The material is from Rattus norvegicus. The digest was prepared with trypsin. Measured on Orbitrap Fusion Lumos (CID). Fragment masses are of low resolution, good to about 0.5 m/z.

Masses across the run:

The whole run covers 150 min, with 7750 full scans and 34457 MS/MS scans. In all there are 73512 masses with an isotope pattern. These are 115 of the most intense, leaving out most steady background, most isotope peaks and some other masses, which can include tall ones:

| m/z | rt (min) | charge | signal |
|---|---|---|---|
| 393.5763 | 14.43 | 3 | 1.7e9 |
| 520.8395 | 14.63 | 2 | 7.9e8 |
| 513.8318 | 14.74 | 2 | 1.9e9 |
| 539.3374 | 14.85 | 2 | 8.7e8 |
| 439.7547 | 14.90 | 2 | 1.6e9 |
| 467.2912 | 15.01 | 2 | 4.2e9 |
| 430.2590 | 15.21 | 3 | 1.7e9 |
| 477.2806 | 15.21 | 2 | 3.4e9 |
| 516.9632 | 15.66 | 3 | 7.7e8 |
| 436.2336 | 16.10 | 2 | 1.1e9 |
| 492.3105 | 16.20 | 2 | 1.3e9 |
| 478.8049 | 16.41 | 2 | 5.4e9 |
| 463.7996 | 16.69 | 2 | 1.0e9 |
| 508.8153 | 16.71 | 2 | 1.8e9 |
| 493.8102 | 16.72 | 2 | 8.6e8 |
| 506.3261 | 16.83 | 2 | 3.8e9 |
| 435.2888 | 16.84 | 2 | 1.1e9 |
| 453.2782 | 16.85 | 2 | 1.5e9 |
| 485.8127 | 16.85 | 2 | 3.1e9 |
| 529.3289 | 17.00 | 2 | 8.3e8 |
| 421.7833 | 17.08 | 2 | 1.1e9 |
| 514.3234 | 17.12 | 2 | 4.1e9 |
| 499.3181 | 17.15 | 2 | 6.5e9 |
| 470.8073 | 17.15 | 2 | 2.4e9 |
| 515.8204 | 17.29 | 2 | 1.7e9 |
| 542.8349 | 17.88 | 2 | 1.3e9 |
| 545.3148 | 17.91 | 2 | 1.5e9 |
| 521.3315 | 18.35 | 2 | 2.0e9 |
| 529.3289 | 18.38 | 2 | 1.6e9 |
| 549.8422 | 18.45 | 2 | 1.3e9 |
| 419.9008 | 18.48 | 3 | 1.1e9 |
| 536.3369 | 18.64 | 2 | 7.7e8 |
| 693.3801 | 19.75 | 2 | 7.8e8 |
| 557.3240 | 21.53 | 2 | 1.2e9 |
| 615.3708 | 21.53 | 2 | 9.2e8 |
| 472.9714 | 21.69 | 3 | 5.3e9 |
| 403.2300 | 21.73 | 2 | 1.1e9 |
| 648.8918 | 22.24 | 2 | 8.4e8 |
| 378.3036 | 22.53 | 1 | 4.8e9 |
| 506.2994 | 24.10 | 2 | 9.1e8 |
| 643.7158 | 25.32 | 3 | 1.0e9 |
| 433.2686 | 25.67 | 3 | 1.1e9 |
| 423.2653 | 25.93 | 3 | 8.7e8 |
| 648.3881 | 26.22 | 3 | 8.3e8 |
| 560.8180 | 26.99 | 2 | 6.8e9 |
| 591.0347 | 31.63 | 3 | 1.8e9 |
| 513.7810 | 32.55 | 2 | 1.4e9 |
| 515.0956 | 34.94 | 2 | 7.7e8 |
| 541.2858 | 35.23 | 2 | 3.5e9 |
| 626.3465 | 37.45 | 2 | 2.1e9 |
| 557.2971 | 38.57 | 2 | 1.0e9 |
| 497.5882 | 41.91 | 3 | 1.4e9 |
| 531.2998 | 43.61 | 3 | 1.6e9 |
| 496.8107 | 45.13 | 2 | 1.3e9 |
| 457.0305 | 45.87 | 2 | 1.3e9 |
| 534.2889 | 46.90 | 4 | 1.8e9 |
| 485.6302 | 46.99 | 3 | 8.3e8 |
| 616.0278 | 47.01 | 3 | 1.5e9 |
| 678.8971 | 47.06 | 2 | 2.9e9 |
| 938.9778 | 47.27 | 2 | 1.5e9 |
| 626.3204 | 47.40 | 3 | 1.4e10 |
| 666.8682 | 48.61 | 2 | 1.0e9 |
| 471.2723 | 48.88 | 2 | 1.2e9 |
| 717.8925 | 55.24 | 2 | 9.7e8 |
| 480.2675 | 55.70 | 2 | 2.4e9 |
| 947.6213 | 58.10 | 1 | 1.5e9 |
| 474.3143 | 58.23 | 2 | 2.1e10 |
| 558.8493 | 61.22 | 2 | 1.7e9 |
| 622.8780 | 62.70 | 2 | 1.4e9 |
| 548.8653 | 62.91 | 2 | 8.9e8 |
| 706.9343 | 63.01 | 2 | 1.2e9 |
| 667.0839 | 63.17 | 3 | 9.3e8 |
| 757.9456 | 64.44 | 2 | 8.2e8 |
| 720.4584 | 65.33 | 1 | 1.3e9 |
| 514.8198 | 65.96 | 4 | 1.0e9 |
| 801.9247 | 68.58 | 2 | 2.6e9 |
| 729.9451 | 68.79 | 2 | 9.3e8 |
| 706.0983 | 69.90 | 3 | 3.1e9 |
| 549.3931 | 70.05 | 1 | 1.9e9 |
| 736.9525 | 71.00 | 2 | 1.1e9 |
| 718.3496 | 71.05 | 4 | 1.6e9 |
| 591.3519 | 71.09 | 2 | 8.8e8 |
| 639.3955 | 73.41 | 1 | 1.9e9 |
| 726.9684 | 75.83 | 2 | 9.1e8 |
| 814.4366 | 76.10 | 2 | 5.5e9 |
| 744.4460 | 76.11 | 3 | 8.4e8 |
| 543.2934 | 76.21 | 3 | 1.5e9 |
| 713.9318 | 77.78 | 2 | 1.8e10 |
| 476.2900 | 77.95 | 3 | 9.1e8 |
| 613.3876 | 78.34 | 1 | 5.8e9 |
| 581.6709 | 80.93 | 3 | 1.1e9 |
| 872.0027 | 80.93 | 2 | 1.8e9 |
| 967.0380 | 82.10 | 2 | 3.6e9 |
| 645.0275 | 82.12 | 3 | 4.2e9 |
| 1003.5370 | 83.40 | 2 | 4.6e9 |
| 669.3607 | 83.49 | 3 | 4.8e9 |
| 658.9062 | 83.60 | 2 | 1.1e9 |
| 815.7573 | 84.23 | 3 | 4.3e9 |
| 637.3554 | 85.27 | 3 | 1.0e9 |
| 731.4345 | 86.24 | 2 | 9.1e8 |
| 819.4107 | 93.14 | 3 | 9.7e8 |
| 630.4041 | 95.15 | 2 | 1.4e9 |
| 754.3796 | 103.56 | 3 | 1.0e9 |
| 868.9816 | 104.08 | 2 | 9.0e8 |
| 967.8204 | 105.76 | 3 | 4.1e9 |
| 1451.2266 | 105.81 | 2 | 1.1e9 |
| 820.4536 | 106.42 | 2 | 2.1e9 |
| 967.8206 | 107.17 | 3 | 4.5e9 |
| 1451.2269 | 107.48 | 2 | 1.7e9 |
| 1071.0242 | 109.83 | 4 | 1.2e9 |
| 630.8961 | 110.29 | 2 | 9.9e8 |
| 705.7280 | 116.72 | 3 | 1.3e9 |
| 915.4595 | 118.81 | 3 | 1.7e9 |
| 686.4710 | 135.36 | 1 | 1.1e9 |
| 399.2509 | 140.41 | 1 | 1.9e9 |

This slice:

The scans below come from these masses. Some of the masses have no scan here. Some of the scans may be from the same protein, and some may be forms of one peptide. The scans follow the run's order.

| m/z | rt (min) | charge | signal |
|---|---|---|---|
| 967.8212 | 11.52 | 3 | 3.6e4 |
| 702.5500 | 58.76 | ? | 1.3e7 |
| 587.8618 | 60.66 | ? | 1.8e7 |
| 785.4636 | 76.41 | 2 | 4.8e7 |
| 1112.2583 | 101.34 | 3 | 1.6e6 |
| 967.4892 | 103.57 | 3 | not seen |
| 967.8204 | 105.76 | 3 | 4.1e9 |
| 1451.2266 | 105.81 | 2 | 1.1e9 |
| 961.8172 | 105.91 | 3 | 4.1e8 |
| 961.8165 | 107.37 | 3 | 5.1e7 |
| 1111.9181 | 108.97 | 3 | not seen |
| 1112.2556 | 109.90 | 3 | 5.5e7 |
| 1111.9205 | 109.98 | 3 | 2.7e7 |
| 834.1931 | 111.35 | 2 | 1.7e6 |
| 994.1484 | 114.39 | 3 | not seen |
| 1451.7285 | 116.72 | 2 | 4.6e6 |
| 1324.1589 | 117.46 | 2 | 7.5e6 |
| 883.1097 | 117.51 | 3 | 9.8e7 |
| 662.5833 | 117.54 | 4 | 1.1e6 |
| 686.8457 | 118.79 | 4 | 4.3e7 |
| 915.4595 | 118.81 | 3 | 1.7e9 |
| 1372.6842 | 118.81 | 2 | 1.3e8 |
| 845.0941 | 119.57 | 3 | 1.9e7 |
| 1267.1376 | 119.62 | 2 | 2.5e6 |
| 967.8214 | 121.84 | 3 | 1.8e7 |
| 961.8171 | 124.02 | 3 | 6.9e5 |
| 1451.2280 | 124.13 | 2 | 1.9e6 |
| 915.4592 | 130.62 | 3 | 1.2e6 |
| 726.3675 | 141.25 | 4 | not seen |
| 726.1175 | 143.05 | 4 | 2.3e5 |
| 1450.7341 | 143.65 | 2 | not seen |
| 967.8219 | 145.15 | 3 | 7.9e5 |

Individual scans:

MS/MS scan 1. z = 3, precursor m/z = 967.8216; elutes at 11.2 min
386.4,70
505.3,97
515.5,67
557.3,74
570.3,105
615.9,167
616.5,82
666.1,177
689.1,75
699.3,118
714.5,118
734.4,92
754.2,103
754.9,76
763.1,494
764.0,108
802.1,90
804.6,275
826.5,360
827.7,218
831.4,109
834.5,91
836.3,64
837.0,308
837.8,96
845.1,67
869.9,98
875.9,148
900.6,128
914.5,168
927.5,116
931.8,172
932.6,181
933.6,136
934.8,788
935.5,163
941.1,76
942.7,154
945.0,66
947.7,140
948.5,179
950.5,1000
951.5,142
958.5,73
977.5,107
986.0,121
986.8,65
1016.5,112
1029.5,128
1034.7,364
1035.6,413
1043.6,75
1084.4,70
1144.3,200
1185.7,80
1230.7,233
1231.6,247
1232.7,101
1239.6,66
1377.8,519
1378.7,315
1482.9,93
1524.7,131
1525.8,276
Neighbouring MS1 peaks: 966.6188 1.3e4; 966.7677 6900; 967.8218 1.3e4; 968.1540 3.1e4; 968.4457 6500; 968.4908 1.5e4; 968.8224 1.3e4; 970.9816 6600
Interpretation: [+304.2071]-LDLSAETPVFPGN[+0.9840]GDEQPLTENPR
Confidence in the match: weak, 60%
Could also be: [+304.2071]-LDLSAETPVFPGNGDEQ[+0.9840]PLTENPR (very weak, 25%)
From: Pro-opiomelanocortin (Pomc, A6HAG4)
Fragment ions under the best match: y3 at 386.4, y7 at 826.5, y13++ at 714.5, y14 at 1524.7, y14++ at 763.1, y15++ at 836.3, y17++ at 934.8, b5 at 804.6, b7 at 1034.7, b9 at 1230.7, b10 at 1377.8, b7-H2O at 1016.5, a2 at 505.3, y7 isotope at 827.7, b10 isotope at 1378.7

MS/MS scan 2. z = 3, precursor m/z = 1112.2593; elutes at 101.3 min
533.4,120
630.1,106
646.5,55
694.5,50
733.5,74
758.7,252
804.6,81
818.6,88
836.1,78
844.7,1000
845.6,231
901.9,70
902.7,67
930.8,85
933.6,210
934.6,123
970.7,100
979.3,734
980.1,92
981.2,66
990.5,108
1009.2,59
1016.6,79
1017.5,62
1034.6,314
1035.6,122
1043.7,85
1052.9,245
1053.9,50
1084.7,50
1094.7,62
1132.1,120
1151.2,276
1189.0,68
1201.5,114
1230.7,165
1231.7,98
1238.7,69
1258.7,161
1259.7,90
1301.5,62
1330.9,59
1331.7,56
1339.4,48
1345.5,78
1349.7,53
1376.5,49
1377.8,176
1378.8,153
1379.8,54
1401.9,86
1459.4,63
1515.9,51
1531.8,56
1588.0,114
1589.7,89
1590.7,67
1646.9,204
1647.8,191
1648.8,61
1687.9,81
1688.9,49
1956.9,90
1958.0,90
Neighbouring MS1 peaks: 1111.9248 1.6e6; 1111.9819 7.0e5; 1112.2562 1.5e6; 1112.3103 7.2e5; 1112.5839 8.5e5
Interpretation: [+304.2071]-LDLSAETPVFPGN[+0.9840]GDEQPLTENPRK[+304.2071] selected as M+1
Confidence in the match: strong, 90%
Could also be: none
From: Pro-opiomelanocortin (Pomc, A6HAG4)
Fragment ions: y4 at 818.6, y8 at 1258.7, y8++ at 630.1, y10 at 1515.9, y10++ at 758.7, y12 at 1687.9, y12++ at 844.7, y13++ at 901.9, y14++ at 930.8, y15 at 1956.9, y15++ at 979.3, y16++ at 1052.9, y19++ at 1201.5, y21++ at 1301.5, b2 at 533.4, b3 at 646.5, b4 at 733.5, b5 at 804.6, b6 at 933.6, b7 at 1034.6, b9 at 1230.7, b10 at 1377.8, b12 at 1531.8, b13 at 1646.9, y16-H2O++ at 1043.7, b7-H2O at 1016.6, a10 at 1349.7, b6 isotope at 934.6, b7-H2O isotope at 1017.5, b7 isotope at 1035.6, b9 isotope at 1231.7, y8 isotope at 1259.7, b10 isotope at 1378.8, b13 isotope at 1647.8, y12 isotope at 1688.9, y15 isotope at 1958.0

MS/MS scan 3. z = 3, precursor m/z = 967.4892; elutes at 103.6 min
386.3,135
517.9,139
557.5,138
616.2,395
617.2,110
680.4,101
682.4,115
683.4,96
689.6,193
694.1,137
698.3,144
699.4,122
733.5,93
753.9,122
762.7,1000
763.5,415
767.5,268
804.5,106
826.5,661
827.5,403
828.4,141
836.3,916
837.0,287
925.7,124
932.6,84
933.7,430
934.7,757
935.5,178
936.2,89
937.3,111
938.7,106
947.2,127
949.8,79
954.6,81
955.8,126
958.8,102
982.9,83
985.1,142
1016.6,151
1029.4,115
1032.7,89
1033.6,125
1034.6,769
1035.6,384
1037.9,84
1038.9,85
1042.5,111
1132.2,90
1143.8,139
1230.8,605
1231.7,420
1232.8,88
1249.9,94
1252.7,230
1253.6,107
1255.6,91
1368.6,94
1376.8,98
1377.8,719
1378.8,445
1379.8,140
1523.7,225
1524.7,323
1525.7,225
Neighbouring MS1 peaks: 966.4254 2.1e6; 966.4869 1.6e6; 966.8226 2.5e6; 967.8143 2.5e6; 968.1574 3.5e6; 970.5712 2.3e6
Interpretation: [+304.2071]-LDLSAETPVFPGNGDEQPLTENPR
Confidence in the match: strong, 90%
Could also be: none
From: Pro-opiomelanocortin (Pomc, A6HAG4)
Fragment ions: y3 at 386.3, y5 at 616.2, y7 at 826.5, y8 at 954.6, y11 at 1255.6, y14 at 1523.7, y14++ at 762.7, y15++ at 836.3, b4 at 733.5, b5 at 804.5, b7 at 1034.6, b9 at 1230.8, b10 at 1377.8, b17++ at 1037.9, b7-H2O at 1016.6, b6 or y17++ at 933.7, y5 isotope at 617.2, y7 isotope at 827.5, b7 isotope at 1035.6, b9 isotope at 1231.7, b10 isotope at 1378.8

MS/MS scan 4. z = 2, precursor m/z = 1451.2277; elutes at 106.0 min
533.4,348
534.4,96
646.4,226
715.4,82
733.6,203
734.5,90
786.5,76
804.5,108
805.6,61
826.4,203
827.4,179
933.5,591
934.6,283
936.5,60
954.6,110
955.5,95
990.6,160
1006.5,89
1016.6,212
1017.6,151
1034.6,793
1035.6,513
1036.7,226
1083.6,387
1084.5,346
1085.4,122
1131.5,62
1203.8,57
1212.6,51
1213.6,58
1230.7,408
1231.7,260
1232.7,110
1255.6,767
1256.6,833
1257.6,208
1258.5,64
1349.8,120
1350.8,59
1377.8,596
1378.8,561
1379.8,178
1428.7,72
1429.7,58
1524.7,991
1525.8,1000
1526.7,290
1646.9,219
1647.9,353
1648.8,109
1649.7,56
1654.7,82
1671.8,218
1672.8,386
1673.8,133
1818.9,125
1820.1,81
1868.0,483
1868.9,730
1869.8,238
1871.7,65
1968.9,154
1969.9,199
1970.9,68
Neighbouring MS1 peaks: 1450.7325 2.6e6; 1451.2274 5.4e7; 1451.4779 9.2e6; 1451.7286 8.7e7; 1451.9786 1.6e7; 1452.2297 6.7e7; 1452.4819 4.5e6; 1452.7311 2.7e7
Relative to scan 3, this peptide measures about 1.00 Da heavier. The peaks in common include scan 3's b4, b5, b7, b9, b10, y7, y8 and y11.
Interpretation: [+304.2071]-LDLSAETPVFPGN[+0.9840]GDEQPLTENPR
Confidence in the match: very strong, 98%
Could also be: none
From: Pro-opiomelanocortin (Pomc, A6HAG4)
Fragment ions: y7 at 826.4, y8 at 954.6, y9 at 1083.6, y11 at 1255.6, y14 at 1524.7, y15 at 1671.8, y17 at 1868.0, y18 at 1968.9, b2 at 533.4, b3 at 646.4, b4 at 733.6, b5 at 804.5, b6 at 933.5, b7 at 1034.6, b8 at 1131.5, b9 at 1230.7, b10 at 1377.8, b13 at 1646.9, b15 at 1818.9, y8-H2O at 936.5, y15-NH3 at 1654.7, b4-H2O at 715.4, b5-H2O at 786.5, b7-H2O at 1016.6, b9-H2O at 1212.6, b9-NH3 at 1213.6, a7 at 1006.5, a10 at 1349.8, b2 isotope at 534.4, b4 isotope at 734.5, b5 isotope at 805.6, b7-H2O isotope at 1017.6, b7 isotope at 1035.6, b9 isotope at 1231.7, b10 isotope at 1378.8, y14 isotope at 1525.8, y18 isotope at 1969.9

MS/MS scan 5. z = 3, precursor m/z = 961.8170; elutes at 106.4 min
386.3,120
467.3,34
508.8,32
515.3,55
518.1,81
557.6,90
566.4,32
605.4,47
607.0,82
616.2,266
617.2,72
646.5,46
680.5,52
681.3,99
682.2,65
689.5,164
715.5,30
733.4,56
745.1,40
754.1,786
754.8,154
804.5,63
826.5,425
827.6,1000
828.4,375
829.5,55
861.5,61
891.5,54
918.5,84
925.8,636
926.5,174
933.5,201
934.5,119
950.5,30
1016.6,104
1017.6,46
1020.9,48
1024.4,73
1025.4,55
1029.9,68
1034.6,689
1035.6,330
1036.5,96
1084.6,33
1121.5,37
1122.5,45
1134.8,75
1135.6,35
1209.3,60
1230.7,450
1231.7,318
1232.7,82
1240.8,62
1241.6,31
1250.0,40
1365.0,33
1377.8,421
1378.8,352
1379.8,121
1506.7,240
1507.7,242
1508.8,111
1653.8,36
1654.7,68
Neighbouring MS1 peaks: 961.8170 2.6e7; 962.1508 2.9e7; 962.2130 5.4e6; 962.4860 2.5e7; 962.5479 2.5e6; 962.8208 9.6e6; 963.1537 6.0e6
Interpretation: [+304.2071]-LDLSAETPVFPGNGDEQ[-17.0265]PLTENPR
Confidence in the match: very weak, 25%
Could also be: [+304.2071]-LDLSAETPVFPGN[-17.0265]GDEQPLTENPR (very weak, 10%)
From: Pro-opiomelanocortin (Pomc, A6HAG4), if the peptide is right
Fragment ions under the best match: y3 at 386.3, y7 at 826.5, y14 at 1506.7, y14++ at 754.1, y15 at 1653.8, y15++ at 827.6, y17++ at 925.8, b3 at 646.5, b4 at 733.4, b5 at 804.5, b6 at 933.5, b7 at 1034.6, b7++ at 518.1, b9 at 1230.7, b10 at 1377.8, b10++ at 689.5, b19++ at 1134.8, b4-H2O at 715.5, b7-H2O at 1016.6, b21-H2O++ at 1240.8, b9++ or y5 at 616.2, b6 isotope at 934.5, b7-H2O isotope at 1017.6, b7 isotope at 1035.6, b9 isotope at 1231.7, b10 isotope at 1378.8, y14 isotope at 1507.7

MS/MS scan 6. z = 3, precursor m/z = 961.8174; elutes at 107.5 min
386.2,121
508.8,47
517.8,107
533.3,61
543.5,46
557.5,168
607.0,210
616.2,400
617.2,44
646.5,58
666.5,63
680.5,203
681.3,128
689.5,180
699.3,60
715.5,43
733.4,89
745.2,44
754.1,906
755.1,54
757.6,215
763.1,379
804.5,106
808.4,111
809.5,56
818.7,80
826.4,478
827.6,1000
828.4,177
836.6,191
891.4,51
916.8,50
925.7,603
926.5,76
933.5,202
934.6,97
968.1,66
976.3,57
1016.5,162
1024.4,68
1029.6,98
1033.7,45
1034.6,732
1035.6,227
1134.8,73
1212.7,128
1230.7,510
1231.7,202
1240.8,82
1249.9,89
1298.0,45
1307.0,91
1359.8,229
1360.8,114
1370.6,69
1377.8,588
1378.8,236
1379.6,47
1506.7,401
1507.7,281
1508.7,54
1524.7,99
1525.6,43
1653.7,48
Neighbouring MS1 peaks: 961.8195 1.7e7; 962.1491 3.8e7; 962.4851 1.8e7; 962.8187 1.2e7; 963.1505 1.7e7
Interpretation: [+304.2071]-LDLSAETPVFPGNGDEQ[-17.0265]PLTENPR
Confidence in the match: very weak, 25%
Could also be: [+304.2071]-LDLSAETPVFPGN[-17.0265]GDEQPLTENPR (very weak, 10%)
From: Pro-opiomelanocortin (Pomc, A6HAG4), if the peptide is right
Fragment ions under the best match: y3 at 386.2, y5 at 616.2, y7 at 826.4, y14 at 1506.7, y14++ at 754.1, y15 at 1653.7, y15++ at 827.6, y17++ at 925.7, b2 at 533.3, b3 at 646.5, b4 at 733.4, b5 at 804.5, b6 at 933.5, b7 at 1034.6, b7++ at 517.8, b9 at 1230.7, b10 at 1377.8, b10++ at 689.5, b17++ at 1029.6, b19++ at 1134.8, b21++ at 1249.9, b22++ at 1307.0, y7-H2O at 808.4, b4-H2O at 715.5, b7-H2O at 1016.5, b9-H2O at 1212.7, b10-H2O at 1359.8, b12-H2O++ at 757.6, b21-H2O++ at 1240.8, y5 isotope at 617.2, y7-H2O isotope at 809.5, b6 isotope at 934.6, b7 isotope at 1035.6, b9 isotope at 1231.7, b10-H2O isotope at 1360.8, b10 isotope at 1378.8, y14 isotope at 1507.7

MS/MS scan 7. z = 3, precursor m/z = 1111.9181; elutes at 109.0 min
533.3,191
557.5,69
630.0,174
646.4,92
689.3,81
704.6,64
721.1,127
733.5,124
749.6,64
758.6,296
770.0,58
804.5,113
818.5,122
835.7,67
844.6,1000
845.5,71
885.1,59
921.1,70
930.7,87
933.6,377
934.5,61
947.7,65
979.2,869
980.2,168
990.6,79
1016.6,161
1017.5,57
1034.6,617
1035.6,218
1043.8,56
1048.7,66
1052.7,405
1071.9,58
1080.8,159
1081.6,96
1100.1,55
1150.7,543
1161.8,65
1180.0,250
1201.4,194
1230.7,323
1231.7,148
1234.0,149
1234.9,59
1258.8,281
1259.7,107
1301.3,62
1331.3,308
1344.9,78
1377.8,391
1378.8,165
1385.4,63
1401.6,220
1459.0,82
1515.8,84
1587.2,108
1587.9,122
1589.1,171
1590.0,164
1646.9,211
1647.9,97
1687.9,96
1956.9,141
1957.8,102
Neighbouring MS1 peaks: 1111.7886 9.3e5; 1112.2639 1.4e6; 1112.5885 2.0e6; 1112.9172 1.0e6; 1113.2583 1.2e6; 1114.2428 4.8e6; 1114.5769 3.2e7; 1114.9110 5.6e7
Compared with scan 4, the neutral mass is about 432.29 Da heavier. Shared peaks include that scan's b3, b4, b5, b6, b7, b9, b10 and b13. Shifted by that mass: that scan's y7 to 1258.8 (y8 here), y9 to 1515.8 (y10 here), y11 to 1687.9 (y12 here), y14 to 1956.9 (y15 here).
Interpretation: [+304.2071]-LDLSAETPVFPGN[+0.9840]GDEQPLTENPRK[+304.2071]
Confidence in the match: very strong, 98%
Could also be: none
From: Pro-opiomelanocortin (Pomc, A6HAG4)
Fragment ions: y3 at 704.6, y4 at 818.5, y5 at 947.7, y6 at 1048.7, y7 at 1161.8, y8 at 1258.8, y8++ at 630.0, y10 at 1515.8, y10++ at 758.6, y12 at 1687.9, y12++ at 844.6, y14++ at 930.7, y15 at 1956.9, y15++ at 979.2, y16++ at 1052.7, y18++ at 1150.7, y19++ at 1201.4, y21++ at 1301.3, y22++ at 1344.9, y23++ at 1401.6, y24++ at 1459.0, b2 at 533.3, b3 at 646.4, b4 at 733.5, b5 at 804.5, b6 at 933.6, b7 at 1034.6, b9 at 1230.7, b10 at 1377.8, b13 at 1646.9, y12-H2O++ at 835.7, b7-H2O at 1016.6, b6 isotope at 934.5, b7-H2O isotope at 1017.5, b7 isotope at 1035.6, b9 isotope at 1231.7, y8 isotope at 1259.7, b10 isotope at 1378.8, b13 isotope at 1647.9, y15 isotope at 1957.8

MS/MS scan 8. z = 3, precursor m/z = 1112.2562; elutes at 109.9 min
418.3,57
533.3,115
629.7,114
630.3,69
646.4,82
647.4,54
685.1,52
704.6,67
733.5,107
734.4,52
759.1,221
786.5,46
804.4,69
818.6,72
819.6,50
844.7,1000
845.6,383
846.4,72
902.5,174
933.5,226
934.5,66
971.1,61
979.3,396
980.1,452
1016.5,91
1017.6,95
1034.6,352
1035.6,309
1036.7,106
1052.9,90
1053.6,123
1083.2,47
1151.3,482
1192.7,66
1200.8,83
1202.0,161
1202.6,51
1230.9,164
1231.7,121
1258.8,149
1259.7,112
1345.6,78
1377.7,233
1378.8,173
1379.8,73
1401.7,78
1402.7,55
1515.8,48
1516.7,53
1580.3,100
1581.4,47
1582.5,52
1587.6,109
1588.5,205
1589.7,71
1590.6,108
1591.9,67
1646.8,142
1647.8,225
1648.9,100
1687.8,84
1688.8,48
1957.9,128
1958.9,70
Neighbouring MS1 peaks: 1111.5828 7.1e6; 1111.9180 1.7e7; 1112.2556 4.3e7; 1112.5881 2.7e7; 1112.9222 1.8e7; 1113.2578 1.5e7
Interpretation: [+304.2071]-LDLSAETPVFPGN[+0.9840]GDEQPLTENPRK[+304.2071] selected as M+1
Confidence in the match: strong, 85%
Could also be: none
From: Pro-opiomelanocortin (Pomc, A6HAG4)
Fragment ions: y3 at 704.6, y4 at 818.6, y8 at 1258.8, y8++ at 630.3, y10 at 1515.8, y12 at 1687.8, y12++ at 844.7, y13++ at 902.5, y15++ at 979.3, y16++ at 1052.9, b1 at 418.3, b2 at 533.3, b3 at 646.4, b4 at 733.5, b5 at 804.4, b6 at 933.5, b7 at 1034.6, b10 at 1377.7, b13 at 1646.8, b5-H2O at 786.5, b7-H2O at 1016.5, b7-NH3 at 1017.6, a9 at 1202.6, b4 isotope at 734.4, b6 isotope at 934.5, y8 isotope at 1259.7, b10 isotope at 1378.8, y10 isotope at 1516.7, y12 isotope at 1688.8

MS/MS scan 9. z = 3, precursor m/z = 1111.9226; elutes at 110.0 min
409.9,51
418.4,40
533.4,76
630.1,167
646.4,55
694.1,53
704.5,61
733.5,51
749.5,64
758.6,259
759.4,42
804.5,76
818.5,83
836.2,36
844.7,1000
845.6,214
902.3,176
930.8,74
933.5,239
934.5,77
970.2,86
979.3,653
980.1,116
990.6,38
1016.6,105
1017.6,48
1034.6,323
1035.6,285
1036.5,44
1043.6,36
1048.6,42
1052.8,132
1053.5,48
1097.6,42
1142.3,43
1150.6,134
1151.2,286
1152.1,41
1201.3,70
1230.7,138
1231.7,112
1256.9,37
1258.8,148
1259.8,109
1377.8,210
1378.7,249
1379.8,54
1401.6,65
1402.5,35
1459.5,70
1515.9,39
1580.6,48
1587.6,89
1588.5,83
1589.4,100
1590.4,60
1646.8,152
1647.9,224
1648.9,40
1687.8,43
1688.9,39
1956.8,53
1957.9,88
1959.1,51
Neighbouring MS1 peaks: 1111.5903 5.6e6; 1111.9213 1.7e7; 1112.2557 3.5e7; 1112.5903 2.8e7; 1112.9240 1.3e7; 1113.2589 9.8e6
The same precursor as scan 7. Shared peaks include that scan's y10, y10++, y12, y12++, y15++, y16++, y18++ and y19++.
Interpretation: [+304.2071]-LDLSAETPVFPGN[+0.9840]GDEQPLTENPRK[+304.2071]
Confidence in the match: very strong, 99%
Could also be: none
From: Pro-opiomelanocortin (Pomc, A6HAG4)
Fragment ions: y3 at 704.5, y4 at 818.5, y4++ at 409.9, y6 at 1048.6, y8 at 1258.8, y8++ at 630.1, y9++ at 694.1, y10 at 1515.9, y10++ at 758.6, y12 at 1687.8, y12++ at 844.7, y13++ at 902.3, y15++ at 979.3, y16++ at 1052.8, y18++ at 1150.6, y19++ at 1201.3, b1 at 418.4, b2 at 533.4, b3 at 646.4, b4 at 733.5, b5 at 804.5, b6 at 933.5, b7 at 1034.6, b9 at 1230.7, b10 at 1377.8, b13 at 1646.8, y15-H2O++ at 970.2, y16-H2O++ at 1043.6, b7-H2O at 1016.6, b6 isotope at 934.5, b7-H2O isotope at 1017.6, b9 isotope at 1231.7, y8 isotope at 1259.8, y12 isotope at 1688.9

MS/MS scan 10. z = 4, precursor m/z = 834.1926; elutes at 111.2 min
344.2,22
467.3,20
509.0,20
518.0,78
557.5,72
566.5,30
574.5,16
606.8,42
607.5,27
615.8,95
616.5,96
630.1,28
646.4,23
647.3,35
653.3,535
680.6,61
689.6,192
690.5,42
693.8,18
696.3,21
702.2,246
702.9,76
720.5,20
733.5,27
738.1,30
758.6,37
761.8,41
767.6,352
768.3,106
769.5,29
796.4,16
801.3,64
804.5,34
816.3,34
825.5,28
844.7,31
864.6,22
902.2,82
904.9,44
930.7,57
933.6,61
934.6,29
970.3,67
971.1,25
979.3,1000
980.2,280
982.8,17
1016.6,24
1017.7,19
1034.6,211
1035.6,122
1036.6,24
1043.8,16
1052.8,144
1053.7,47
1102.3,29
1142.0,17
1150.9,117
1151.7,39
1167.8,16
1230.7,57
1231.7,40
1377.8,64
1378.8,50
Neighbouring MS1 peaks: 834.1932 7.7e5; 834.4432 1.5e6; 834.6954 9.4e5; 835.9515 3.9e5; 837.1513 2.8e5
Same neutral mass as scan 9, in a different charge state. Recurring here: that scan's b9, b10, y8++, y12++, y13++, y15++, y16++ and y18++.
Interpretation: [+304.2071]-LDLSAETPVFPGN[+0.9840]GDEQPLTENPRK[+304.2071]
Confidence in the match: strong, 85%
Could also be: none
From: Pro-opiomelanocortin (Pomc, A6HAG4)
Fragment ions: y2 at 607.5, y8++ at 630.1, y12++ at 844.7, y13++ at 902.2, y15++ at 979.3, y15+++ at 653.3, y16++ at 1052.8, y16+++ at 702.2, y17++ at 1102.3, y18++ at 1150.9, y18+++ at 767.6, b3 at 646.4, b4 at 733.5, b5 at 804.5, b6 at 933.6, b7 at 1034.6, b9 at 1230.7, b9++ at 615.8, b10 at 1377.8, b10++ at 689.6, b7-H2O at 1016.6, b6 isotope at 934.6, b7-H2O isotope at 1017.7, b7 isotope at 1035.6, b9 isotope at 1231.7, b10 isotope at 1378.8

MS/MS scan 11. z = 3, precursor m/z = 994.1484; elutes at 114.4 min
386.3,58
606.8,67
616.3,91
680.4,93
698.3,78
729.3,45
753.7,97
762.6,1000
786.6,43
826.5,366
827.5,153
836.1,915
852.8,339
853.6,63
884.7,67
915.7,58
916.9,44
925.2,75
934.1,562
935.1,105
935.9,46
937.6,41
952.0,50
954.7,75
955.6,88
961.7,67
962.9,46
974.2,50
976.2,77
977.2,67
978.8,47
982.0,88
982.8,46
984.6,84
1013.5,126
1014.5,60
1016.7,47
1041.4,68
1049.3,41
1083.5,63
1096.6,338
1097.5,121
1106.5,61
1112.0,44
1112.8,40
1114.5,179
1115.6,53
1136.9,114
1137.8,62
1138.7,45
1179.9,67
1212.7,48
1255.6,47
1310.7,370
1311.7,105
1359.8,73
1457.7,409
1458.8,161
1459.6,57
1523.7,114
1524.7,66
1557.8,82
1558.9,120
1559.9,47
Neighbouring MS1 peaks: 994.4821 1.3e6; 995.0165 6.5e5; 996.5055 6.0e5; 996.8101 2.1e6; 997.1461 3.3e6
Relative to scan 3, this peptide measures about 79.98 Da heavier. The peaks in common include that scan's y3, y5, y7, y8, y11, y14, y14++ and y15++. Moved by the same mass: scan 3's b7 to 1114.5, b9 to 1310.7, b10 to 1457.7.
Interpretation: [+304.2071]-LDLS[+79.9663]AETPVFPGNGDEQPLTENPR
Confidence in the match: very strong, 99%
Could also be: none
From: Pro-opiomelanocortin (Pomc, A6HAG4)
Fragment ions: y3 at 386.3, y5 at 616.3, y7 at 826.5, y8 at 954.7, y9 at 1083.5, y11 at 1255.6, y14 at 1523.7, y14++ at 762.6, y15++ at 836.1, y17++ at 934.1, y18++ at 984.6, y19++ at 1049.3, b6 at 1013.5, b7 at 1114.5, b9 at 1310.7, b10 at 1457.7, y14-H2O++ at 753.7, b5-H3PO4 at 786.6, b6-H3PO4 at 915.7, b7-H3PO4 at 1016.7, b7-H2O at 1096.6, b9-H3PO4 at 1212.7, b10-H3PO4 at 1359.8, b10-H3PO4++ at 680.4, y7 isotope at 827.5, b6 isotope at 1014.5, b7-H2O isotope at 1097.5, b7 isotope at 1115.6, b9 isotope at 1311.7, b10 isotope at 1458.8, y14 isotope at 1524.7

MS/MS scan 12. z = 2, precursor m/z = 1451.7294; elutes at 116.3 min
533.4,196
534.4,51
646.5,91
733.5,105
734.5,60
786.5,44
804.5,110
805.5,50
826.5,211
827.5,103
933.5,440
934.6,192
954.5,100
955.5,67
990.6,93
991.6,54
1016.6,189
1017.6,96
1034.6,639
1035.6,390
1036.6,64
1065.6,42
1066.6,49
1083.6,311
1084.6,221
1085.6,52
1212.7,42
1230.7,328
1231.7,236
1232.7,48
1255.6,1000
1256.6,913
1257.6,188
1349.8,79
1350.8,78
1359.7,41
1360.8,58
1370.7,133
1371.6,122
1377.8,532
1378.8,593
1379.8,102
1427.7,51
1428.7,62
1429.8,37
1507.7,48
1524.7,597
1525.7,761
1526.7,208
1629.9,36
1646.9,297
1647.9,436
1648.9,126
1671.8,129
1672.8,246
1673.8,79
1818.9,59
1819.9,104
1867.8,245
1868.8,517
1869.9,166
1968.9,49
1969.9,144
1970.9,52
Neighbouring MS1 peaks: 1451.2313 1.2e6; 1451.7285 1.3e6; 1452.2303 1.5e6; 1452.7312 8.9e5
Interpretation: [+304.2071]-LDLSAETPVFPGN[+0.9840]GDEQPLTENPR selected as M+1
Confidence in the match: strong, 90%
Could also be: none
From: Pro-opiomelanocortin (Pomc, A6HAG4)
Fragment ions: y7 at 826.5, y8 at 954.5, y9 at 1083.6, y11 at 1255.6, y12 at 1370.7, y13 at 1427.7, y14 at 1524.7, y15 at 1671.8, y17 at 1867.8, y18 at 1968.9, b2 at 533.4, b3 at 646.5, b4 at 733.5, b5 at 804.5, b6 at 933.5, b7 at 1034.6, b9 at 1230.7, b10 at 1377.8, b13 at 1646.9, b15 at 1818.9, y9-H2O at 1065.6, y9-NH3 at 1066.6, y14-NH3 at 1507.7, b5-H2O at 786.5, b7-H2O at 1016.6, b9-H2O at 1212.7, b10-H2O at 1359.7, b10-NH3 at 1360.8, b13-NH3 at 1629.9, a10 at 1349.8, b2 isotope at 534.4, b4 isotope at 734.5, b5 isotope at 805.5, y7 isotope at 827.5, b6 isotope at 934.6, y8 isotope at 955.5, b7-H2O isotope at 1017.6, b7 isotope at 1035.6, y9 isotope at 1084.6, b9 isotope at 1231.7, y11 isotope at 1256.6, y12 isotope at 1371.6

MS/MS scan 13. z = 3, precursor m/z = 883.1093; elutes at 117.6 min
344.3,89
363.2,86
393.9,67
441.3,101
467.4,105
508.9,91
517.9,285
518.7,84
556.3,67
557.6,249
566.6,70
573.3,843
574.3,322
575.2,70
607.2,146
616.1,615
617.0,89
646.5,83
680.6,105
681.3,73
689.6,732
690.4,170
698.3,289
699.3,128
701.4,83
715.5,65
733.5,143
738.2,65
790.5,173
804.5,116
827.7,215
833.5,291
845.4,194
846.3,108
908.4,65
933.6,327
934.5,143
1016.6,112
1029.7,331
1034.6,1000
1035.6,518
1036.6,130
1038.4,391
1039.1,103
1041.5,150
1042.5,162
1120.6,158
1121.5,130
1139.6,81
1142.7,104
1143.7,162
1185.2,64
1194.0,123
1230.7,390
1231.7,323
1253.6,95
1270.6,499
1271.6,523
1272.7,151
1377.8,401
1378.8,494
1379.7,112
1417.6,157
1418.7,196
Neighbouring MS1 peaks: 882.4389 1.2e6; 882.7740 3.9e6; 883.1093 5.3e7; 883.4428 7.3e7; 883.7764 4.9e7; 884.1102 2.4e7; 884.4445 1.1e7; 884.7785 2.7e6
Against scan 3, the neutral mass is about 253.14 Da lighter. Recurring here: that scan's b4, b5, b7, b9, b10 and b17++. Shifted by that mass: scan 3's y5 to 363.2 (y3 here), y7 to 573.3 (y5 here), y8 to 701.4 (y6 here), y14 to 1270.6 (y12 here).
Interpretation: [+304.2071]-LDLSAETPVFPGNGDEQPLTEN
Confidence in the match: strong, 90%
Could also be: none
From: Pro-opiomelanocortin (Pomc, A6HAG4)
Fragment ions: y3 at 363.2, y5 at 573.3, y6 at 701.4, y12 at 1270.6, y13 at 1417.6, b3 at 646.5, b4 at 733.5, b5 at 804.5, b6 at 933.6, b6++ at 467.4, b7 at 1034.6, b9 at 1230.7, b9++ at 616.1, b10 at 1377.8, b10++ at 689.6, b11++ at 738.2, b17++ at 1038.4, b20++ at 1194.0, y5-NH3 at 556.3, y12-NH3 at 1253.6, b4-H2O at 715.5, b7-H2O at 1016.6, y5 isotope at 574.3, b6 isotope at 934.5, b7 isotope at 1035.6, b9 isotope at 1231.7

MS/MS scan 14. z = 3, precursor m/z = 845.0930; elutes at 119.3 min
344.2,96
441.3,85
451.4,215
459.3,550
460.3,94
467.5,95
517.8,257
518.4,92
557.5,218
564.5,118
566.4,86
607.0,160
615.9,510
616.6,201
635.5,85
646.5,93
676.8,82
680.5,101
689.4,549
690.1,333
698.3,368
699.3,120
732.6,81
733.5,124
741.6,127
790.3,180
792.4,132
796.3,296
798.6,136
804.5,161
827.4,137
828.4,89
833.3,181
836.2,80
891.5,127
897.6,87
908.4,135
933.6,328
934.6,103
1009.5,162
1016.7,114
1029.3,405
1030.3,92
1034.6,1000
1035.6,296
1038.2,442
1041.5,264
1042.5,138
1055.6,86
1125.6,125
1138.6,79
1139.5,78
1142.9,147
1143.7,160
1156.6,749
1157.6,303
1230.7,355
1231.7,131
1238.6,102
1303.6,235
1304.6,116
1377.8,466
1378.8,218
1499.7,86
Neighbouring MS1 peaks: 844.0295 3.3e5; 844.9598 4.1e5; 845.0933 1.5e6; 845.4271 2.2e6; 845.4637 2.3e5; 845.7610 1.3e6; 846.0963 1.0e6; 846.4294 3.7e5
Compared with scan 13, the neutral mass is about 114.05 Da lighter. Shared peaks include that scan's b6, b6++, b7, b9, b9++, b10, b10++ and b17++. Moved by the same mass: that scan's y5 to 459.3 (y4 here), y12 to 1156.6 (y11 here), y13 to 1303.6 (y12 here).
Interpretation: [+304.2071]-LDLSAETPVFPGNGDEQPLTE
Confidence in the match: strong, 90%
Could also be: none
From: Pro-opiomelanocortin (Pomc, A6HAG4)
Fragment ions: y4 at 459.3, y11 at 1156.6, y12 at 1303.6, y14 at 1499.7, b3 at 646.5, b4 at 733.5, b5 at 804.5, b6 at 933.6, b6++ at 467.5, b7 at 1034.6, b9 at 1230.7, b9++ at 615.9, b10 at 1377.8, b10++ at 689.4, b17++ at 1038.2, y3-H2O at 344.2, y4-H2O at 441.3, y6-H2O at 698.3, y10-H2O at 1041.5, y11-H2O at 1138.6, b7-H2O at 1016.7, b10-H2O++ at 680.5, b17-H2O++ at 1029.3, y4 isotope at 460.3, y6-H2O isotope at 699.3, b6 isotope at 934.6, b7 isotope at 1035.6, y10-H2O isotope at 1042.5, y11 isotope at 1157.6, b9 isotope at 1231.7, y12 isotope at 1304.6, b10 isotope at 1378.8

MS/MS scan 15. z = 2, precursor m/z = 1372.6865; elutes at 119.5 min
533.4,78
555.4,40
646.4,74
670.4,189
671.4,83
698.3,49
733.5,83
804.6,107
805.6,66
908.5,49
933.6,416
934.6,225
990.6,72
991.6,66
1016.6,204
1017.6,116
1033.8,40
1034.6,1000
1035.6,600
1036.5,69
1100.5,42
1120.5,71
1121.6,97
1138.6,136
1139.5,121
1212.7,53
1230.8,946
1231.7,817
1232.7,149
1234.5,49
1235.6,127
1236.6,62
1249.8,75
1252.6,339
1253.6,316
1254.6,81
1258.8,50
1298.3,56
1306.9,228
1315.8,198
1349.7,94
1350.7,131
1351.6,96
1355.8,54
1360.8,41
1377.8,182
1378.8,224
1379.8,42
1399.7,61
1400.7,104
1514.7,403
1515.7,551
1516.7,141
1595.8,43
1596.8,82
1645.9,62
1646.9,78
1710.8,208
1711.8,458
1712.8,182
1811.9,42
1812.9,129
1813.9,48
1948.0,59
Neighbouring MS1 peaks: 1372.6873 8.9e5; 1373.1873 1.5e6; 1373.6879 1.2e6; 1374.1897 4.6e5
Compared with scan 13, the neutral mass is about 97.05 Da heavier. The peaks in common include that scan's b3, b4, b5, b6, b7, b9 and b10. Moved by the same mass: scan 13's y5 to 670.4 (y6 here), y13 to 1514.7 (y14 here).
Interpretation: [+304.2071]-LDLSAETPVFPGNGDEQPLTENP
Confidence in the match: strong, 90%
Could also be: none
From: Pro-opiomelanocortin (Pomc, A6HAG4)
Fragment ions: y6 at 670.4, y14 at 1514.7, y16 at 1710.8, y17 at 1811.9, b2 at 533.4, b3 at 646.4, b4 at 733.5, b5 at 804.6, b6 at 933.6, b7 at 1034.6, b9 at 1230.8, b10 at 1377.8, b13 at 1645.9, y5-H2O at 555.4, y13-NH3 at 1350.7, y15-H2O at 1595.8, y15-NH3 at 1596.8, b7-H2O at 1016.6, b9-H2O at 1212.7, b10-NH3 at 1360.8, a10 at 1349.7, y6 isotope at 671.4, b5 isotope at 805.6, b6 isotope at 934.6, b7-H2O isotope at 1017.6, b7 isotope at 1035.6, b9 isotope at 1231.7, y13-NH3 isotope at 1351.6, b13 isotope at 1646.9

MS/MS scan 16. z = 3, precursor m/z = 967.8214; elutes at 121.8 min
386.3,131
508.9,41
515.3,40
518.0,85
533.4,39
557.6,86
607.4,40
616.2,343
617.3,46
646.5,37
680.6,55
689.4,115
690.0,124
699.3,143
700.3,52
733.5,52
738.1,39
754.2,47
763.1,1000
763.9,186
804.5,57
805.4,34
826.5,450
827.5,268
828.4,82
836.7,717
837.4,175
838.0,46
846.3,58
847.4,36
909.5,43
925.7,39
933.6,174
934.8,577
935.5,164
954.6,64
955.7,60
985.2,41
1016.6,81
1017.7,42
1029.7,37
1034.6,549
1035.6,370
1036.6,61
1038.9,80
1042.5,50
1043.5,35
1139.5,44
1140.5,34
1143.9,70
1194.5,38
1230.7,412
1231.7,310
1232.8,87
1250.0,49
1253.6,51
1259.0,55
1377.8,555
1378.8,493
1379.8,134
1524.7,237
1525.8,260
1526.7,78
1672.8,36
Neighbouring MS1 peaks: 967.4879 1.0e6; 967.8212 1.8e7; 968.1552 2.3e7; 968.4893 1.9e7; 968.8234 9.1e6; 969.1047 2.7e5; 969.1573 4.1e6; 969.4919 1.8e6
Same neutral mass as scan 4, in a different charge state, but 16 min later. Recurring here: that scan's b5, b6, b7, b9, b10, y7, y8 and y14.
Interpretation: [+304.2071]-LDLSAETPVFPGN[+0.9840]GDEQPLTENPR
Confidence in the match: moderate, 75%
Could also be: [+304.2071]-LDLSAETPVFPGNGDEQ[+0.9840]PLTENPR (very weak, 5%)
From: Pro-opiomelanocortin (Pomc, A6HAG4)
Fragment ions under the best match: y3 at 386.3, y5 at 616.2, y7 at 826.5, y8 at 954.6, y14 at 1524.7, y14++ at 763.1, y15++ at 836.7, y17++ at 934.8, y18++ at 985.2, b2 at 533.4, b3 at 646.5, b4 at 733.5, b5 at 804.5, b6 at 933.6, b7 at 1034.6, b7++ at 518.0, b9 at 1230.7, b10 at 1377.8, b10++ at 689.4, b19++ at 1143.9, b7-H2O at 1016.6, b17-H2O++ at 1029.7, y5 isotope at 617.3, b5 isotope at 805.4, y7 isotope at 827.5, b7-H2O isotope at 1017.7, b7 isotope at 1035.6, b9 isotope at 1231.7, b10 isotope at 1378.8, y14 isotope at 1525.8

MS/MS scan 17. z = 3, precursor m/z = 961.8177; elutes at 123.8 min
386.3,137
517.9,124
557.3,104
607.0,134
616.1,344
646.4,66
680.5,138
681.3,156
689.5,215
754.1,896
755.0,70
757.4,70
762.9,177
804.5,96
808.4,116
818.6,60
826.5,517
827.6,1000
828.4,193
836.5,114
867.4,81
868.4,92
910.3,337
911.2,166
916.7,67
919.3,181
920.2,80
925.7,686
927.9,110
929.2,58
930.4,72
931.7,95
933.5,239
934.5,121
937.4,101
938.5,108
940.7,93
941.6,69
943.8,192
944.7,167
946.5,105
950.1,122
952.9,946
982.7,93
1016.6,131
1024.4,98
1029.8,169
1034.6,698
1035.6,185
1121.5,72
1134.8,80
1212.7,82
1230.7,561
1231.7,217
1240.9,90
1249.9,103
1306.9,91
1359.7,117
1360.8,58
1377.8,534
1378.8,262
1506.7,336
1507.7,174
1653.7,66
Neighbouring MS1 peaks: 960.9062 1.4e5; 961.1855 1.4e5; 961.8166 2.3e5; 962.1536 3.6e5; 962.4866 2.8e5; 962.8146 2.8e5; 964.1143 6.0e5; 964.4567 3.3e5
Interpretation: [+304.2071]-LDLSAETPVFPGNGDEQ[-17.0265]PLTENPR
Confidence in the match: weak, 40%
Could also be: none
From: Pro-opiomelanocortin (Pomc, A6HAG4), if the peptide is right
Fragment ions: y3 at 386.3, y7 at 826.5, y8 at 937.4, y14 at 1506.7, y14++ at 754.1, y15 at 1653.7, y15++ at 827.6, y17++ at 925.7, b3 at 646.4, b5 at 804.5, b6 at 933.5, b7 at 1034.6, b7++ at 517.9, b9 at 1230.7, b10 at 1377.8, b10++ at 689.5, b17++ at 1029.8, b19++ at 1134.8, b21++ at 1249.9, b22++ at 1306.9, y7-H2O at 808.4, y17-H2O++ at 916.7, b7-H2O at 1016.6, b9-H2O at 1212.7, b10-H2O at 1359.7, b12-H2O++ at 757.4, b21-H2O++ at 1240.9, y5 or b9++ at 616.1, b6 isotope at 934.5, b7 isotope at 1035.6, b9 isotope at 1231.7, b10-H2O isotope at 1360.8, b10 isotope at 1378.8, y14 isotope at 1507.7

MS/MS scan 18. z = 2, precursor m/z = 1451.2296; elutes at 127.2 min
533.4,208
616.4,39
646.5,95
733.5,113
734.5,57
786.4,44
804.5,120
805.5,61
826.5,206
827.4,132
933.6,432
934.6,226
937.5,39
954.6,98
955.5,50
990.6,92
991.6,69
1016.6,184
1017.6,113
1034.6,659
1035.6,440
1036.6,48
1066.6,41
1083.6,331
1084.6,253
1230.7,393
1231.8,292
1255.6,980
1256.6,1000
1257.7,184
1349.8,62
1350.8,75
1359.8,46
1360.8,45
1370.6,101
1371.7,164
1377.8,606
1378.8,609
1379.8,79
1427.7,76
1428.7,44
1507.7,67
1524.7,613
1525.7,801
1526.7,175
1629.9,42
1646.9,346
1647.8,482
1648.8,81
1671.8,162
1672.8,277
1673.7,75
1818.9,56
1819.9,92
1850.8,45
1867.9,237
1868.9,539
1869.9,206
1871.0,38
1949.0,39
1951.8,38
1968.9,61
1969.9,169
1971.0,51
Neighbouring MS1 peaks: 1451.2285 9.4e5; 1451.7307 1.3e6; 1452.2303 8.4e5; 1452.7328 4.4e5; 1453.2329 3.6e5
Same precursor as scan 4, but 21 min later. The peaks in common include that scan's y7, y8, y9, y11, y14, y15, y17 and y18.
Interpretation: [+304.2071]-LDLSAETPVFPGN[+0.9840]GDEQPLTENPR
Confidence in the match: very strong, 99%
Could also be: none
From: Pro-opiomelanocortin (Pomc, A6HAG4)
Fragment ions: y5 at 616.4, y7 at 826.5, y8 at 954.6, y9 at 1083.6, y11 at 1255.6, y12 at 1370.6, y13 at 1427.7, y14 at 1524.7, y15 at 1671.8, y17 at 1867.9, y18 at 1968.9, b2 at 533.4, b3 at 646.5, b4 at 733.5, b5 at 804.5, b6 at 933.6, b7 at 1034.6, b9 at 1230.7, b10 at 1377.8, b13 at 1646.9, b15 at 1818.9, y8-NH3 at 937.5, y9-NH3 at 1066.6, y14-NH3 at 1507.7, y17-NH3 at 1850.8, b5-H2O at 786.4, b7-H2O at 1016.6, b10-H2O at 1359.8, b13-NH3 at 1629.9, a10 at 1349.8, b4 isotope at 734.5, b5 isotope at 805.5, y7 isotope at 827.4, y8 isotope at 955.5, b7-H2O isotope at 1017.6, b7 isotope at 1035.6, y9 isotope at 1084.6, b9 isotope at 1231.8, b10 isotope at 1378.8, y13 isotope at 1428.7

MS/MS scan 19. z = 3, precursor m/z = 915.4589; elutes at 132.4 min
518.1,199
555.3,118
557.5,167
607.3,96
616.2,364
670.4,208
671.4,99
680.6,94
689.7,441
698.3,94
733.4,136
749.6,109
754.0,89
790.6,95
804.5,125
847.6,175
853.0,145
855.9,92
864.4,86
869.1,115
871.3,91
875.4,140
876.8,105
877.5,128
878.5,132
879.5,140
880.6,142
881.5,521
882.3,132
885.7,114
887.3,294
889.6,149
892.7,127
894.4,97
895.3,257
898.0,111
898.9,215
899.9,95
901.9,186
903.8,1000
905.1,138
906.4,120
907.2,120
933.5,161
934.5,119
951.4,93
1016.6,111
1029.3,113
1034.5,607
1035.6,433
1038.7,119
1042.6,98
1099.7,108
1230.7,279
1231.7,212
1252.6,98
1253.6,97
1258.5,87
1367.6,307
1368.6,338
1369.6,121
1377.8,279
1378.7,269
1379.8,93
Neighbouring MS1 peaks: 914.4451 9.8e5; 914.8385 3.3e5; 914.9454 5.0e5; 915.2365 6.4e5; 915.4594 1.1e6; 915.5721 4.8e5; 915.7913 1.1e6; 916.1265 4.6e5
The same neutral mass as scan 15, in a different charge state, but 13 min later. The peaks in common include scan 15's b4, b5, b6, b7, b9, b10 and y6.
Interpretation: [+304.2071]-LDLSAETPVFPGNGDEQPLTENP
Confidence in the match: strong, 90%
Could also be: none
From: Pro-opiomelanocortin (Pomc, A6HAG4)
Fragment ions: y6 at 670.4, y9 at 1042.6, y13 at 1367.6, b4 at 733.4, b5 at 804.5, b6 at 933.5, b7 at 1034.5, b9 at 1230.7, b10 at 1377.8, y5-H2O at 555.3, b7-H2O at 1016.6, y6 isotope at 671.4, b6 isotope at 934.5, b7 isotope at 1035.6, b9 isotope at 1231.7, b10 isotope at 1378.7

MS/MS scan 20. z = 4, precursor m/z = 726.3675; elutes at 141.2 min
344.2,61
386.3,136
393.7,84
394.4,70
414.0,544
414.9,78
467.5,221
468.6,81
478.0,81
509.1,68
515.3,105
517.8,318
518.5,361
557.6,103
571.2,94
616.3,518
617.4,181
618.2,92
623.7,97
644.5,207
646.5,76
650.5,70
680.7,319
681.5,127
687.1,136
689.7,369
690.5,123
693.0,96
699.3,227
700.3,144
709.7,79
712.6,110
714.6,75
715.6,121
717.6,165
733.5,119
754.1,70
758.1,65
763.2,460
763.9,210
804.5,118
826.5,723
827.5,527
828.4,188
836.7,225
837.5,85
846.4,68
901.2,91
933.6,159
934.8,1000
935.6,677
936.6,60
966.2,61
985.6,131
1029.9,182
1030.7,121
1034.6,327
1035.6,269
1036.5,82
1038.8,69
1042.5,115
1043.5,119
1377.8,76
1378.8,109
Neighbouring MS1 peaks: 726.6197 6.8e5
Interpretation: [+304.2071]-LDLSAETPVFPGN[+0.9840]GDEQPLTENPR selected as M+1
Confidence in the match: strong, 85%
Could also be: none
From: Pro-opiomelanocortin (Pomc, A6HAG4)
Fragment ions: y3 at 386.3, y4 at 515.3, y5 at 616.3, y7 at 826.5, y7++ at 414.0, y8++ at 478.0, y13++ at 714.6, y14++ at 763.2, y15++ at 836.7, y17++ at 934.8, b3 at 646.5, b4 at 733.5, b5 at 804.5, b6 at 933.6, b6++ at 467.5, b7 at 1034.6, b7++ at 517.8, b10 at 1377.8, b17++ at 1038.8, y14-H2O++ at 754.1, b15-H2O++ at 901.2, y5 isotope at 617.4, b7 isotope at 1035.6

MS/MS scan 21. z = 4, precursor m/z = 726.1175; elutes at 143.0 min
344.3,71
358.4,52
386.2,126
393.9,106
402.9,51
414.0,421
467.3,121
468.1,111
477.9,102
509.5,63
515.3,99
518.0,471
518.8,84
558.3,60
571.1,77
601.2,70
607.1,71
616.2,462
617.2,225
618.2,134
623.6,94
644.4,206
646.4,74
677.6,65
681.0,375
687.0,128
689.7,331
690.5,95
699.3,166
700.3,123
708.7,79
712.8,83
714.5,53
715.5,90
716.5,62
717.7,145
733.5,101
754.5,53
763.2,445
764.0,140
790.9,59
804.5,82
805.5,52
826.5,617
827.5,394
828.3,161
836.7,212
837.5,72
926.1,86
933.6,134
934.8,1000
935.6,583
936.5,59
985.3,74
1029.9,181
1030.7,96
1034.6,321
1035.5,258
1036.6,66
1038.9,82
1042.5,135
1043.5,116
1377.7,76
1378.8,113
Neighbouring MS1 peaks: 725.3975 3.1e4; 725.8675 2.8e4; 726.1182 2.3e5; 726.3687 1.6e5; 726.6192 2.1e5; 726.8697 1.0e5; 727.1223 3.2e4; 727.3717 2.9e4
The same neutral mass as scan 4, in a different charge state, but 37 min later. Recurring here: scan 4's b3, b4, b5, b6, b7, b10 and y7.
Interpretation: [+304.2071]-LDLSAETPVFPGN[+0.9840]GDEQPLTENPR
Confidence in the match: very strong, 98%
Could also be: none
From: Pro-opiomelanocortin (Pomc, A6HAG4)
Fragment ions: y3 at 386.2, y5 at 616.2, y7 at 826.5, y7++ at 414.0, y8++ at 477.9, y13++ at 714.5, y14++ at 763.2, y15++ at 836.7, y17++ at 934.8, y18++ at 985.3, b3 at 646.4, b4 at 733.5, b5 at 804.5, b6 at 933.6, b6++ at 467.3, b7 at 1034.6, b7++ at 518.0, b10 at 1377.7, b17++ at 1038.9, b4-H2O at 715.5, y4 or b2-H2O at 515.3, y5 isotope at 617.2, b5 isotope at 805.5, y7 isotope at 827.5, b7 isotope at 1035.5

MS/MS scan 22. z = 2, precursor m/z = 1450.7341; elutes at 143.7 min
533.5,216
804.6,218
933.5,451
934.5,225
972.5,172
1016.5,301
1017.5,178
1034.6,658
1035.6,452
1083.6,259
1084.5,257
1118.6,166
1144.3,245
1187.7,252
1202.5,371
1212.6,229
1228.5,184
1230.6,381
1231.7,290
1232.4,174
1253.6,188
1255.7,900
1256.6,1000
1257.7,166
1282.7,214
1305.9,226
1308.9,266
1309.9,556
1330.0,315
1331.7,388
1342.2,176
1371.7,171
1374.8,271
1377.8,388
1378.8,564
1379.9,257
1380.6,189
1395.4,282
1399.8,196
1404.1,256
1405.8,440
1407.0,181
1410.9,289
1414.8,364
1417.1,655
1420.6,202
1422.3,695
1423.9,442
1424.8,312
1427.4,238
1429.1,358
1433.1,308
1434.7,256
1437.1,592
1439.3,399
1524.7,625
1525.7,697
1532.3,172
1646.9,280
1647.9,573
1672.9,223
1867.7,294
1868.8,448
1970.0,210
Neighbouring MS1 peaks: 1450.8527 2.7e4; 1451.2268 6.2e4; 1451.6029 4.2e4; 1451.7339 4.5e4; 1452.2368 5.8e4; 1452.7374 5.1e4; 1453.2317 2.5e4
The same neutral mass as scan 3, at another charge, but 40 min later. Recurring here: that scan's b5, b7, b9, b10 and y11.
Interpretation: [+304.2071]-LDLSAETPVFPGNGDEQPLTENPR
Confidence in the match: strong, 90%
Could also be: none
From: Pro-opiomelanocortin (Pomc, A6HAG4)
Fragment ions: y9 at 1083.6, y11 at 1255.7, b2 at 533.5, b5 at 804.6, b6 at 933.5, b7 at 1034.6, b9 at 1230.6, b10 at 1377.8, b7-H2O at 1016.5, b6 isotope at 934.5, b7-H2O isotope at 1017.5, b7 isotope at 1035.6, b9 isotope at 1231.7

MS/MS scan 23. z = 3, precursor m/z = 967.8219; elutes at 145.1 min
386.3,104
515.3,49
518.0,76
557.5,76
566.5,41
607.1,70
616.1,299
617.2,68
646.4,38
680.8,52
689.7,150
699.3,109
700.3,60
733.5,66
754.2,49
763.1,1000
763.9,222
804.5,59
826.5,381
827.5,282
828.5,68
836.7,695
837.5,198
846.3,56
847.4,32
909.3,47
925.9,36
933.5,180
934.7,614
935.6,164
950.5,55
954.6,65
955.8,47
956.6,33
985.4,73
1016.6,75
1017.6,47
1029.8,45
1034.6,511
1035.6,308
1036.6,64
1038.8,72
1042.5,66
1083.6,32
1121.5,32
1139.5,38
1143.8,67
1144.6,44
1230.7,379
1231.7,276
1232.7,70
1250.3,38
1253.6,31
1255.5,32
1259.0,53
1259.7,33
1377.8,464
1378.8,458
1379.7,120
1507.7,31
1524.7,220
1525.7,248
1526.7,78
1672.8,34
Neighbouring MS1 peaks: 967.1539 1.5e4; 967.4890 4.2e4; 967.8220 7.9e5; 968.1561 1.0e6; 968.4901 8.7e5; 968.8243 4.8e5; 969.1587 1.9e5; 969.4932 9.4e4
Same neutral mass as scan 18, at another charge, but 18 min later. Shared peaks include that scan's b7, b9, b10, y7, y8, y9, y11 and y14.
Interpretation: [+304.2071]-LDLSAETPVFPGN[+0.9840]GDEQPLTENPR
Confidence in the match: strong, 90%
Could also be: none
From: Pro-opiomelanocortin (Pomc, A6HAG4)
Fragment ions: y3 at 386.3, y7 at 826.5, y8 at 954.6, y9 at 1083.6, y11 at 1255.5, y14 at 1524.7, y14++ at 763.1, y15++ at 836.7, y17++ at 934.7, b3 at 646.4, b4 at 733.5, b5 at 804.5, b6 at 933.5, b7 at 1034.6, b9 at 1230.7, b10 at 1377.8, b10++ at 689.7, b19++ at 1143.8, y14-NH3 at 1507.7, b7-H2O at 1016.6, b9++ or y5 at 616.1, y8 isotope at 955.8, b7-H2O isotope at 1017.6, b7 isotope at 1035.6, b9 isotope at 1231.7, b10 isotope at 1378.8, y14 isotope at 1525.7

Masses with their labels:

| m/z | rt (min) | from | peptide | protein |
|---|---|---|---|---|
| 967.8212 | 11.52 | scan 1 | [+304.2071]-LDLSAETPVFPGN[+0.9840]GDEQPLTENPR (site uncertain) | Pomc |
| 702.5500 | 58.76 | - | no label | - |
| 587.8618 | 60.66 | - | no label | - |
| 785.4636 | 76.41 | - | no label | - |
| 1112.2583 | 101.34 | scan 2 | [+304.2071]-LDLSAETPVFPGN[+0.9840]GDEQPLTENPRK[+304.2071] selected as M+1 | Pomc |
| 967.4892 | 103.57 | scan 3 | [+304.2071]-LDLSAETPVFPGNGDEQPLTENPR | Pomc |
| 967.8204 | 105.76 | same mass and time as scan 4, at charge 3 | [+304.2071]-LDLSAETPVFPGN[+0.9840]GDEQPLTENPR | Pomc |
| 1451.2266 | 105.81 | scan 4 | [+304.2071]-LDLSAETPVFPGN[+0.9840]GDEQPLTENPR | Pomc |
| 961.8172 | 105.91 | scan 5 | [+304.2071]-LDLSAETPVFPGNGDEQ[-17.0265]PLTENPR (only a guess) | Pomc, if the peptide is right |
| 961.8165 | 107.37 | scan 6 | [+304.2071]-LDLSAETPVFPGNGDEQ[-17.0265]PLTENPR (only a guess) | Pomc, if the peptide is right |
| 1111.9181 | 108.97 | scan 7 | [+304.2071]-LDLSAETPVFPGN[+0.9840]GDEQPLTENPRK[+304.2071] | Pomc |
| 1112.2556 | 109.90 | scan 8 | [+304.2071]-LDLSAETPVFPGN[+0.9840]GDEQPLTENPRK[+304.2071] selected as M+1 | Pomc |
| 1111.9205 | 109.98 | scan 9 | [+304.2071]-LDLSAETPVFPGN[+0.9840]GDEQPLTENPRK[+304.2071] | Pomc |
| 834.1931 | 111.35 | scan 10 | [+304.2071]-LDLSAETPVFPGN[+0.9840]GDEQPLTENPRK[+304.2071] | Pomc |
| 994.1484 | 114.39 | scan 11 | [+304.2071]-LDLS[+79.9663]AETPVFPGNGDEQPLTENPR | Pomc |
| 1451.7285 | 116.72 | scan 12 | [+304.2071]-LDLSAETPVFPGN[+0.9840]GDEQPLTENPR selected as M+1 | Pomc |
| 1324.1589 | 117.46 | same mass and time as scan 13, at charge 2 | [+304.2071]-LDLSAETPVFPGNGDEQPLTEN | Pomc |
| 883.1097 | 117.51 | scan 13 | [+304.2071]-LDLSAETPVFPGNGDEQPLTEN | Pomc |
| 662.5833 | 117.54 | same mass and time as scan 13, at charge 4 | [+304.2071]-LDLSAETPVFPGNGDEQPLTEN | Pomc |
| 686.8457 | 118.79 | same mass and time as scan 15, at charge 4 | [+304.2071]-LDLSAETPVFPGNGDEQPLTENP | Pomc |
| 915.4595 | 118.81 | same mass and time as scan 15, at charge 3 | [+304.2071]-LDLSAETPVFPGNGDEQPLTENP | Pomc |
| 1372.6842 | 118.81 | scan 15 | [+304.2071]-LDLSAETPVFPGNGDEQPLTENP | Pomc |
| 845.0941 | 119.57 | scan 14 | [+304.2071]-LDLSAETPVFPGNGDEQPLTE | Pomc |
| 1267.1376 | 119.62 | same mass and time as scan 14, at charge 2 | [+304.2071]-LDLSAETPVFPGNGDEQPLTE | Pomc |
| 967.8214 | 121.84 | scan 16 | [+304.2071]-LDLSAETPVFPGN[+0.9840]GDEQPLTENPR (site uncertain) | Pomc |
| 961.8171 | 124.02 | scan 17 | [+304.2071]-LDLSAETPVFPGNGDEQ[-17.0265]PLTENPR (only a guess) | Pomc, if the peptide is right |
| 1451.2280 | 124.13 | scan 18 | [+304.2071]-LDLSAETPVFPGN[+0.9840]GDEQPLTENPR | Pomc |
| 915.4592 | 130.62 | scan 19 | [+304.2071]-LDLSAETPVFPGNGDEQPLTENP | Pomc |
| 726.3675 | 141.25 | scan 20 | [+304.2071]-LDLSAETPVFPGN[+0.9840]GDEQPLTENPR selected as M+1 | Pomc |
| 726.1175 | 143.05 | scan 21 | [+304.2071]-LDLSAETPVFPGN[+0.9840]GDEQPLTENPR | Pomc |
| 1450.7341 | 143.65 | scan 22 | [+304.2071]-LDLSAETPVFPGNGDEQPLTENPR | Pomc |
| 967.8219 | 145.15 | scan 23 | [+304.2071]-LDLSAETPVFPGN[+0.9840]GDEQPLTENPR | Pomc |

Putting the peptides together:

- Scans 1, 2, 3, 4, 7, 8, 9, 10, 11, 12, 13, 14, 15, 16, 18, 19, 20, 21, 22 and 23: 5 peptides of Pro-opiomelanocortin (Pomc, A6HAG4). These scans cover residues 83-107 of its 266 residues. Scans 5, 6 and 17 may belong here too.